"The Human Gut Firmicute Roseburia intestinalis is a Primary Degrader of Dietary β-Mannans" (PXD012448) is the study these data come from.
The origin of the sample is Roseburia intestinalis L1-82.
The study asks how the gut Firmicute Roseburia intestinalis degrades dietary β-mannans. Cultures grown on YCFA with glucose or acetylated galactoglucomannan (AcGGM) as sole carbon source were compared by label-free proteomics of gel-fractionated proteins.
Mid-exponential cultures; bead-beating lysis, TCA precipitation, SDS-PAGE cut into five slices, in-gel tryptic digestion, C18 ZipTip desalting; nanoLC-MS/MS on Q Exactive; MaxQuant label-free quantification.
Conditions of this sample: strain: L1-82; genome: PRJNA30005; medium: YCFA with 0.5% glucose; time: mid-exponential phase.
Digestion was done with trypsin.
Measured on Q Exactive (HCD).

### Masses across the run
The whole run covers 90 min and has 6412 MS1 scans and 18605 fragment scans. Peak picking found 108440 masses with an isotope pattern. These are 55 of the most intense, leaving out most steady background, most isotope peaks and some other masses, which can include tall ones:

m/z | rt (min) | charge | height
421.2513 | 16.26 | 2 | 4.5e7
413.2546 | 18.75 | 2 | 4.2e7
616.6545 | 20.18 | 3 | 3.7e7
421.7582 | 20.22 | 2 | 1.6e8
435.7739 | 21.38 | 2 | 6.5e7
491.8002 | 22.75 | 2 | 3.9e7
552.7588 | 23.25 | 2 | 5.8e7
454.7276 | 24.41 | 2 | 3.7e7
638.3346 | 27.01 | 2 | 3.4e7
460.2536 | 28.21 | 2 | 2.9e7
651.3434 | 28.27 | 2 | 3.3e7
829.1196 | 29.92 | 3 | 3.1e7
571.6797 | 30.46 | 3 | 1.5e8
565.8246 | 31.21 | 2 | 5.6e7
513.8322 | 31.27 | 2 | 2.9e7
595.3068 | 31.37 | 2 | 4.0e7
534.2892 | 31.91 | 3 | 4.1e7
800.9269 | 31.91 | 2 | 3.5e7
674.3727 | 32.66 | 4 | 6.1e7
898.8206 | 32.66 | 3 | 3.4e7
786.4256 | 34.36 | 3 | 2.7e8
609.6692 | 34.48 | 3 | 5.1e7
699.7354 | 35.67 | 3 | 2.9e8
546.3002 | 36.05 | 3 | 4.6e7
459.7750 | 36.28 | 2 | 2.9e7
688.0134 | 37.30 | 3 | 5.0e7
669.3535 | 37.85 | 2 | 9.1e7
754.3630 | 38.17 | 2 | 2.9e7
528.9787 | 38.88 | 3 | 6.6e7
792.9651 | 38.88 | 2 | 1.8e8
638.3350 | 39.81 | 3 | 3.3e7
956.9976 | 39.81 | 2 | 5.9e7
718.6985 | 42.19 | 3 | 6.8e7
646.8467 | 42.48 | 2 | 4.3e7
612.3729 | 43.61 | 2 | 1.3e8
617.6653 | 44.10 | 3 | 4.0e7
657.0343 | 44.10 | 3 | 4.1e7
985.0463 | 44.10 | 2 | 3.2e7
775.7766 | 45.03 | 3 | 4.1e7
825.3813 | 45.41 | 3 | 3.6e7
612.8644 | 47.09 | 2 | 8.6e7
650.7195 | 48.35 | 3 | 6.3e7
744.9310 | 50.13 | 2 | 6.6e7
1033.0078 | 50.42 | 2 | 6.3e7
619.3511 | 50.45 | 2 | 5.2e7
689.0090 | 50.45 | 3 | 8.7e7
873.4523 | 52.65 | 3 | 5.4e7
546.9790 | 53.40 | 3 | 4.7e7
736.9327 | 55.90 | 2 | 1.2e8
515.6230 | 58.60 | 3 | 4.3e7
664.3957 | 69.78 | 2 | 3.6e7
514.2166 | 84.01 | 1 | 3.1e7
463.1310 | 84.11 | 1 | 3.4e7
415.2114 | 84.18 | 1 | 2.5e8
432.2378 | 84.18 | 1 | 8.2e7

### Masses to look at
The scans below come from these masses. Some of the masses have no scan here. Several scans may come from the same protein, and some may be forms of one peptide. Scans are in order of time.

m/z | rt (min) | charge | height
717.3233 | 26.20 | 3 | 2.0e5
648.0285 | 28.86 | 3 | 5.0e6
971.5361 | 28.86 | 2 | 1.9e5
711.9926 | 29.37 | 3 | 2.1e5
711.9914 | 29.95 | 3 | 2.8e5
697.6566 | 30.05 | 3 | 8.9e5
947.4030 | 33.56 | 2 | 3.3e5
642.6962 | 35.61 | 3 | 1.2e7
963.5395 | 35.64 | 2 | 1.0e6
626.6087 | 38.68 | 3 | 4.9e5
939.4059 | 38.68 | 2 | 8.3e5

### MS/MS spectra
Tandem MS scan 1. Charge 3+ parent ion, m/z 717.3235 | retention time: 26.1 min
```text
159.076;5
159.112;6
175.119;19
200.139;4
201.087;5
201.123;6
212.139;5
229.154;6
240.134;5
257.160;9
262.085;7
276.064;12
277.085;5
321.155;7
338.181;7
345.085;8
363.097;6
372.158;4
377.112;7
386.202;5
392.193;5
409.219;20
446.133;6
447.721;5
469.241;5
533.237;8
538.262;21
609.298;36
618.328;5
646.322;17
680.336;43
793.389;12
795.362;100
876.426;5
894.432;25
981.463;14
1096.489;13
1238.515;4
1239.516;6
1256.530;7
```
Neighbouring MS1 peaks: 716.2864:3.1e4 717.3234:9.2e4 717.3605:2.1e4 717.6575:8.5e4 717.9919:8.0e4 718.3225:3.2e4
Proposed peptides:
  (cam)-AKEM(ox)IFTC(cam)DSVDAAEAYR [65%]
  AK(cam)EM(ox)IFTC(cam)DSVDAAEAYR [5%]
The peaks do not settle the modification site.
Interpreted peaks (best match): y1 = 175.12; y2 = 338.18; y3 = 409.22; y4 = 538.26; y5 = 609.30; y6 = 680.34; y7 = 795.36; y9 = 981.46; y10 = 1096.49; b2 = 257.16; b3 = 386.20; b4 = 533.24; b5 = 646.32; b6 = 793.39; b7 = 894.43; b7++ = 447.72; b10 = 1256.53; y2-NH3 = 321.16; y3-NH3 = 392.19; b2-NH3 = 240.13; b4-CH4SO = 469.24; b7-H2O = 876.43; b10-H2O = 1238.52; a5 = 618.33; AE internal = 201.09; TC(cam) internal = 262.09; C(cam)D internal = 276.06; EM(ox) internal = 277.09; C(cam)DS-H2O internal = 345.09; C(cam)DS internal = 363.10; TC(cam)D internal = 377.11; b10-H2O isotope = 1239.52

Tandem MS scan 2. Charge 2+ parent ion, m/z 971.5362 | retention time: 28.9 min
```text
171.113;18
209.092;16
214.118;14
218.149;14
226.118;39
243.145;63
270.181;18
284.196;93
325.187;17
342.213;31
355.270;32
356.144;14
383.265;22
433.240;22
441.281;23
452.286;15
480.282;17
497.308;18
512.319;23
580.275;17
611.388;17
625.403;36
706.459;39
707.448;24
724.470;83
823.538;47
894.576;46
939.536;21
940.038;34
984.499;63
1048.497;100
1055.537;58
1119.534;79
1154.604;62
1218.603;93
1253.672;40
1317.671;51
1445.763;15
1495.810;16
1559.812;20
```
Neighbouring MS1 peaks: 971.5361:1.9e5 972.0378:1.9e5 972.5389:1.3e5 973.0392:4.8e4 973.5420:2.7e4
Proposed peptides:
  IGLVNKVVAPEELM(ox)NTAK [99%]
Interpreted peaks: y2 = 218.15; y4 = 433.24; y5 = 580.28; y9 = 1048.50; y10 = 1119.53; y11 = 1218.60; y12 = 1317.67; y13 = 1445.76; y14 = 1559.81; b2 = 171.11; b3 = 284.20; b4 = 383.27; b5 = 497.31; b6 = 625.40; b7 = 724.47; b8 = 823.54; b9 = 894.58; y9-CH4SO = 984.50; y10-CH4SO = 1055.54; y11-CH4SO = 1154.60; y12-CH4SO = 1253.67; y14-CH4SO = 1495.81; b5-NH3 = 480.28; b7-H2O = 706.46; b7-NH3 = 707.45; a4 = 355.27; prec-CH4SO++ = 939.54; VN internal = 214.12; NK internal = 243.15; GLV internal = 270.18; VNK internal = 342.21; PEE internal = 356.14; VNKV internal = 441.28; prec-CH4SO++ isotope = 940.04

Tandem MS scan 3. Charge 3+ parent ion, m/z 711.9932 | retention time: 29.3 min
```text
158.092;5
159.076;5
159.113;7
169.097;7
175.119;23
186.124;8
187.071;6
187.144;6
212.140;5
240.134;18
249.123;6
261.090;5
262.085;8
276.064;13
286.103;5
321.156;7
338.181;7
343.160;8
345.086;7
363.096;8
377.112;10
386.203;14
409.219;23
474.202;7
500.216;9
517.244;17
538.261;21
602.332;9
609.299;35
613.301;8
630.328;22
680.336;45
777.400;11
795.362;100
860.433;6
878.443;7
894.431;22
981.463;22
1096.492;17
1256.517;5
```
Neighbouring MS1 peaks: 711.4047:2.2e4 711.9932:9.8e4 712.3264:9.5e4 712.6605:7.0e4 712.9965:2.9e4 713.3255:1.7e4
Proposed peptides:
  (cam)-AKEMIFTC(cam)DSVDAAEAYR [70%]
Interpreted peaks: y1 = 175.12; y2 = 338.18; y3 = 409.22; y4 = 538.26; y5 = 609.30; y6 = 680.34; y7 = 795.36; y8 = 894.43; y9 = 981.46; y10 = 1096.49; y11 = 1256.52; b3 = 386.20; b4 = 517.24; b5 = 630.33; b6 = 777.40; b7 = 878.44; y1-NH3 = 158.09; y2-NH3 = 321.16; b2-NH3 = 240.13; b4-NH3 = 500.22; b5-NH3 = 613.30; b7-H2O = 860.43; a5 = 602.33; DA-CO internal = 159.08; DA internal = 187.07; FT internal = 249.12; EM internal = 261.09; TC(cam) internal = 262.09; C(cam)D internal = 276.06; AAEA internal = 343.16; C(cam)DS-H2O internal = 345.09; C(cam)DS internal = 363.10; TC(cam)D internal = 377.11

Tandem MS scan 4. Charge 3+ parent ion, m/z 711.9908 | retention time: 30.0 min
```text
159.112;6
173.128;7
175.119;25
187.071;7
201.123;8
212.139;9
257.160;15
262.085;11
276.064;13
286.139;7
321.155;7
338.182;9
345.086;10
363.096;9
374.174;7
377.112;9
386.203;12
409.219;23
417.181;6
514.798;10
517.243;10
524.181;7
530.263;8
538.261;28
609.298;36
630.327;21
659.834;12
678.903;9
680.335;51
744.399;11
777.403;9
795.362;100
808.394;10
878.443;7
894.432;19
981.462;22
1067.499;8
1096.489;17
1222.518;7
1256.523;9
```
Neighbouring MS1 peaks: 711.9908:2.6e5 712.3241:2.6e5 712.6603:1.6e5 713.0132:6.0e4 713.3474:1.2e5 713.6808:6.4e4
Proposed peptides:
  (cam)-AKEMIFTC(cam)DSVDAAEAYR [65%]
  AK(cam)EMIFTC(cam)DSVDAAEAYR [10%]
The peaks do not settle the modification site.
Interpreted peaks (best match): y1 = 175.12; y2 = 338.18; y3 = 409.22; y4 = 538.26; y5 = 609.30; y6 = 680.34; y7 = 795.36; y8 = 894.43; y9 = 981.46; y10 = 1096.49; y11 = 1256.52; b2 = 257.16; b3 = 386.20; b4 = 517.24; b5 = 630.33; b6 = 777.40; b7 = 878.44; y2-NH3 = 321.16; b10-H2O = 1222.52; DA internal = 187.07; TC(cam) internal = 262.09; C(cam)D internal = 276.06; VDA internal = 286.14; C(cam)DS-H2O internal = 345.09; C(cam)DS internal = 363.10; EMI internal = 374.17; TC(cam)D internal = 377.11; FTC(cam)D internal = 524.18

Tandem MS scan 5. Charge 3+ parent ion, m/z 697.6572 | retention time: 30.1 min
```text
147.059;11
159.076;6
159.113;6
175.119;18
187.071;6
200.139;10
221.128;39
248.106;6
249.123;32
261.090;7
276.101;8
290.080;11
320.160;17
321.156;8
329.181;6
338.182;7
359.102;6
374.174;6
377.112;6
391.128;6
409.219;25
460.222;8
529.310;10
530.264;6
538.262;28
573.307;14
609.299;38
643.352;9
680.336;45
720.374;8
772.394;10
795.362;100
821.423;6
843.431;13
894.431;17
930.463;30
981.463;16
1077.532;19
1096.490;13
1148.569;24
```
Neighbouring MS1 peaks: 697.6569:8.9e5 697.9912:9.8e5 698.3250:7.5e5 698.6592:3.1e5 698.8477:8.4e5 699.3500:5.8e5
Proposed peptides: no reliable match

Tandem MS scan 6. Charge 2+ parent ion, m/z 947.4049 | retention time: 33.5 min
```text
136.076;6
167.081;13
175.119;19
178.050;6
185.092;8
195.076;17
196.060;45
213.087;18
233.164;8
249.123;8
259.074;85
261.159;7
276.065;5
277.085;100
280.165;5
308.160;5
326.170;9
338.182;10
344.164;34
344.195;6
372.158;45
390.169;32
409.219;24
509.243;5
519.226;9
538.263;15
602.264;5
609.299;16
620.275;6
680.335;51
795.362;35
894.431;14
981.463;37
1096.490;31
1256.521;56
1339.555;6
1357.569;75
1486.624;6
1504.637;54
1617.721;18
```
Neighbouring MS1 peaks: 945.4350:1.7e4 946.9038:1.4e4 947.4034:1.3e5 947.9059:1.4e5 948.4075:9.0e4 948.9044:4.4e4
Proposed peptides:
  EM(ox)IFTC(cam)DSVDAAEAYR [99%]
Interpreted peaks: y1 = 175.12; y2 = 338.18; y3 = 409.22; y4 = 538.26; y5 = 609.30; y6 = 680.34; y7 = 795.36; y8 = 894.43; y9 = 981.46; y10 = 1096.49; y11 = 1256.52; y12 = 1357.57; y13 = 1504.64; y14 = 1617.72; b2 = 277.09; b3 = 390.17; y12-H2O = 1339.56; y13-H2O = 1486.62; b2-CH4SO = 213.09; b2-H2O = 259.07; b3-CH4SO = 326.17; b3-H2O = 372.16; b4-H2O = 519.23; b5-H2O = 620.28; IF-CO internal = 233.16; FT internal = 249.12; IF internal = 261.16; C(cam)D internal = 276.07; M(ox)IFT internal = 509.24; imm(Y) = 136.08

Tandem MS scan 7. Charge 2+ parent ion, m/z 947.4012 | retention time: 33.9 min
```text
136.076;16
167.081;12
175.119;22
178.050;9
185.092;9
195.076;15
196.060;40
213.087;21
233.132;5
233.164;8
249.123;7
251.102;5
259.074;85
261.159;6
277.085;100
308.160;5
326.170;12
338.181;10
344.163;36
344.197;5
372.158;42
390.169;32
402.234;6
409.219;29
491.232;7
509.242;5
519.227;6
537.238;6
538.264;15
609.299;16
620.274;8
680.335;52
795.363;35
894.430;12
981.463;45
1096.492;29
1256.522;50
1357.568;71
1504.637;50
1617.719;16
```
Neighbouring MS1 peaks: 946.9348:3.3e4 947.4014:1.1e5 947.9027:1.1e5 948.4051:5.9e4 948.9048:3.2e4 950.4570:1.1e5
Same precursor as scan 6 and at about the same time. Shared peaks include scan 6's y7, y8, y9, y10, y11, y12, y13 and y14.
Proposed peptides:
  EM(ox)IFTC(cam)DSVDAAEAYR [99%]
Interpreted peaks: y1 = 175.12; y2 = 338.18; y3 = 409.22; y4 = 538.26; y5 = 609.30; y6 = 680.34; y7 = 795.36; y8 = 894.43; y9 = 981.46; y9++ = 491.23; y10 = 1096.49; y11 = 1256.52; y12 = 1357.57; y13 = 1504.64; y14 = 1617.72; b2 = 277.09; b3 = 390.17; b4 = 537.24; b2-CH4SO = 213.09; b2-H2O = 259.07; b3-CH4SO = 326.17; b3-H2O = 372.16; b4-H2O = 519.23; b5-H2O = 620.27; a4 = 509.24; IF-CO internal = 233.16; FT internal = 249.12; IF internal = 261.16; imm(Y) = 136.08

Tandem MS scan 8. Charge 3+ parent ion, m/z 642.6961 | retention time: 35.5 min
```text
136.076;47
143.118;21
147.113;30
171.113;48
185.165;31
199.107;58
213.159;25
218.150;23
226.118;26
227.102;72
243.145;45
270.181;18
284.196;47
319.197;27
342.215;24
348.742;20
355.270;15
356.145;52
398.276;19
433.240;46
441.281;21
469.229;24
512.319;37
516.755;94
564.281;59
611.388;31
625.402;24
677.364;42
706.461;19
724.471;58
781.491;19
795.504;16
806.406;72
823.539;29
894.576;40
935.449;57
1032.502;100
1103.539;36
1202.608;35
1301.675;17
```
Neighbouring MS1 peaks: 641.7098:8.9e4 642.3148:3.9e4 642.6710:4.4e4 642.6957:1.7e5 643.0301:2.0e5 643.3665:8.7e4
Relative to scan 2, the neutral mass is about 15.99 Da lighter. The peaks in common include that scan's b2, b3, b6, b7, b8, b9, y2 and y4. Moved by the same mass: scan 2's y5 to 564.28, y9 to 1032.50, y10 to 1103.54, y11 to 1202.61, y12 to 1301.68.
Proposed peptides:
  IGLVNKVVAPEELMNTAK [99%]
Interpreted peaks: y1 = 147.11; y2 = 218.15; y3 = 319.20; y4 = 433.24; y5 = 564.28; y6 = 677.36; y7 = 806.41; y8 = 935.45; y9 = 1032.50; y9++ = 516.76; y10 = 1103.54; y11 = 1202.61; y12 = 1301.68; b2 = 171.11; b3 = 284.20; b6 = 625.40; b7 = 724.47; b8 = 823.54; b9 = 894.58; b7-H2O = 706.46; a2 = 143.12; LV-CO internal = 185.17; PE-CO internal = 199.11; LV internal = 213.16; PE internal = 227.10; NK internal = 243.15; GLV internal = 270.18; VNK internal = 342.22; PEE internal = 356.15; KVVA internal = 398.28; VNKV internal = 441.28; PEEL internal = 469.23

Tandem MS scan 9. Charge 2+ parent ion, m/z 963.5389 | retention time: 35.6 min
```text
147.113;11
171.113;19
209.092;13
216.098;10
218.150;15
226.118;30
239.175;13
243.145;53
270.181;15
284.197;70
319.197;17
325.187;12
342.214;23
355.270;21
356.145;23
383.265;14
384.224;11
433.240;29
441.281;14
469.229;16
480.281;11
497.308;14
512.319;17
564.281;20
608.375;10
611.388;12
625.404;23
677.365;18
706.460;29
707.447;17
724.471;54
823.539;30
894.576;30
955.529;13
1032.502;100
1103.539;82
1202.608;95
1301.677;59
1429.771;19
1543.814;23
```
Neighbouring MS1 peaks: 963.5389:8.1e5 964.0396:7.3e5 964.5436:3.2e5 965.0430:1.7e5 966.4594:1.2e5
The same neutral mass as scan 8, in a different charge state and at about the same time. The peaks in common include that scan's y3, y4, y5, y6, y9, y10, y11 and y12.
Proposed peptides:
  IGLVNKVVAPEELMNTAK [99%]
Interpreted peaks: y1 = 147.11; y2 = 218.15; y3 = 319.20; y4 = 433.24; y5 = 564.28; y6 = 677.37; y9 = 1032.50; y10 = 1103.54; y11 = 1202.61; y12 = 1301.68; y13 = 1429.77; y14 = 1543.81; b2 = 171.11; b3 = 284.20; b4 = 383.27; b5 = 497.31; b6 = 625.40; b7 = 724.47; b8 = 823.54; b9 = 894.58; b5-NH3 = 480.28; b6-NH3 = 608.38; b7-H2O = 706.46; b7-NH3 = 707.45; a4 = 355.27; NT internal = 216.10; NK internal = 243.15; GLV internal = 270.18; VNK internal = 342.21; PEE internal = 356.15; GLVN internal = 384.22; VNKV internal = 441.28; PEEL internal = 469.23

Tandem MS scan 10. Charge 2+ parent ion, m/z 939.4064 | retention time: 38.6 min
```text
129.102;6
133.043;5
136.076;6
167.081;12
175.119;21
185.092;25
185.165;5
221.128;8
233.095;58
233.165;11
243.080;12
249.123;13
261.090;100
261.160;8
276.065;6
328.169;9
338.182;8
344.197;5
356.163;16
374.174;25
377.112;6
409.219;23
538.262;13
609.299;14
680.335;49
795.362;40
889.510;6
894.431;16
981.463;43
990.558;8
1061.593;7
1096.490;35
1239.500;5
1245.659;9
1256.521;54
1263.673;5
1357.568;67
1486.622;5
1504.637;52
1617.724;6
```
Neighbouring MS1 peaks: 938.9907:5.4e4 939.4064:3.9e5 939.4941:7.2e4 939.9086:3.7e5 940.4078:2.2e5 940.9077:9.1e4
Against scan 7, this peptide measures about 15.99 Da lighter. Shared peaks include that scan's y7, y8, y9, y10, y11, y12, y13 and y14. Moved by the same mass: that scan's b2 to 261.09, b3 to 374.17.
Proposed peptides:
  EMIFTC(cam)DSVDAAEAYR [99%]
Interpreted peaks: y1 = 175.12; y2 = 338.18; y3 = 409.22; y4 = 538.26; y5 = 609.30; y6 = 680.34; y7 = 795.36; y8 = 894.43; y9 = 981.46; y10 = 1096.49; y11 = 1256.52; y12 = 1357.57; y13 = 1504.64; y14 = 1617.72; b2 = 261.09; b3 = 374.17; y11-NH3 = 1239.50; y13-H2O = 1486.62; b2-H2O = 243.08; b3-H2O = 356.16; a2 = 233.10; FT-CO internal = 221.13; IF-CO internal = 233.17; FT internal = 249.12; IF internal = 261.16; C(cam)D internal = 276.07; TC(cam)D internal = 377.11; imm(C(cam)) = 133.04; imm(Y) = 136.08

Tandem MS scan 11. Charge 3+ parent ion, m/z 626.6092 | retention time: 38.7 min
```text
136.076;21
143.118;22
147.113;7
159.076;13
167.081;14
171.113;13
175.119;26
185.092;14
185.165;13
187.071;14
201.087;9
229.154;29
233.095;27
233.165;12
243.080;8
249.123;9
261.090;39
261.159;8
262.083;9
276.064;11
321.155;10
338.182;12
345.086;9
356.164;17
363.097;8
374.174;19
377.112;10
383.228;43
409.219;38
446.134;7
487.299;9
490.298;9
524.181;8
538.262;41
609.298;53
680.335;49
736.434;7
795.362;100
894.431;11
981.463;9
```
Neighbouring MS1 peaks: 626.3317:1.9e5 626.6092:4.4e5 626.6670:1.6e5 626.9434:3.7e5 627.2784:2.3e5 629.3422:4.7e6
The same neutral mass as scan 10, in a different charge state and at about the same time. Shared peaks include scan 10's y2, y3, y4, y5, y6, y7, y8 and y9.
Proposed peptides:
  EMIFTC(cam)DSVDAAEAYR [99%]
Interpreted peaks: y1 = 175.12; y2 = 338.18; y3 = 409.22; y4 = 538.26; y5 = 609.30; y6 = 680.34; y7 = 795.36; y8 = 894.43; y9 = 981.46; b2 = 261.09; b3 = 374.17; y2-NH3 = 321.16; b2-H2O = 243.08; b3-H2O = 356.16; a2 = 233.10; DA-CO internal = 159.08; DA internal = 187.07; AE internal = 201.09; IF-CO internal = 233.17; FT internal = 249.12; IF internal = 261.16; TC(cam) internal = 262.08; C(cam)D internal = 276.06; C(cam)DS-H2O internal = 345.09; C(cam)DS internal = 363.10; TC(cam)D internal = 377.11; FTC(cam)D internal = 524.18; imm(Y) = 136.08

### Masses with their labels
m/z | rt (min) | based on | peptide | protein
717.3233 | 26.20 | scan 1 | (cam)-AKEM(ox)IFTC(cam)DSVDAAEAYR (uncertain) | crt, if the peptide is right
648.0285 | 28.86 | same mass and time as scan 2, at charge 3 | IGLVNKVVAPEELM(ox)NTAK | crt
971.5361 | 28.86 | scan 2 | IGLVNKVVAPEELM(ox)NTAK | crt
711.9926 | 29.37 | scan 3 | (cam)-AKEMIFTC(cam)DSVDAAEAYR (uncertain) | crt, if the peptide is right
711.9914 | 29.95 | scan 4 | (cam)-AKEMIFTC(cam)DSVDAAEAYR (uncertain) | crt, if the peptide is right
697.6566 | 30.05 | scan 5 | unknown | -
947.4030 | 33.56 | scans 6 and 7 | EM(ox)IFTC(cam)DSVDAAEAYR | crt
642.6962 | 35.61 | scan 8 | IGLVNKVVAPEELMNTAK | crt
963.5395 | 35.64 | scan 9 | IGLVNKVVAPEELMNTAK | crt
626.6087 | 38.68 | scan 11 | EMIFTC(cam)DSVDAAEAYR | crt
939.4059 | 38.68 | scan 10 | EMIFTC(cam)DSVDAAEAYR | crt

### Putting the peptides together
- Scans 2, 6, 7, 8, 9, 10 and 11: 2 peptides of short-chain-enoyl-CoA hydratase (crt, C7G753). These scans cover residues 167-200 of its 267 residues. Scans 1, 3 and 4 may belong here too.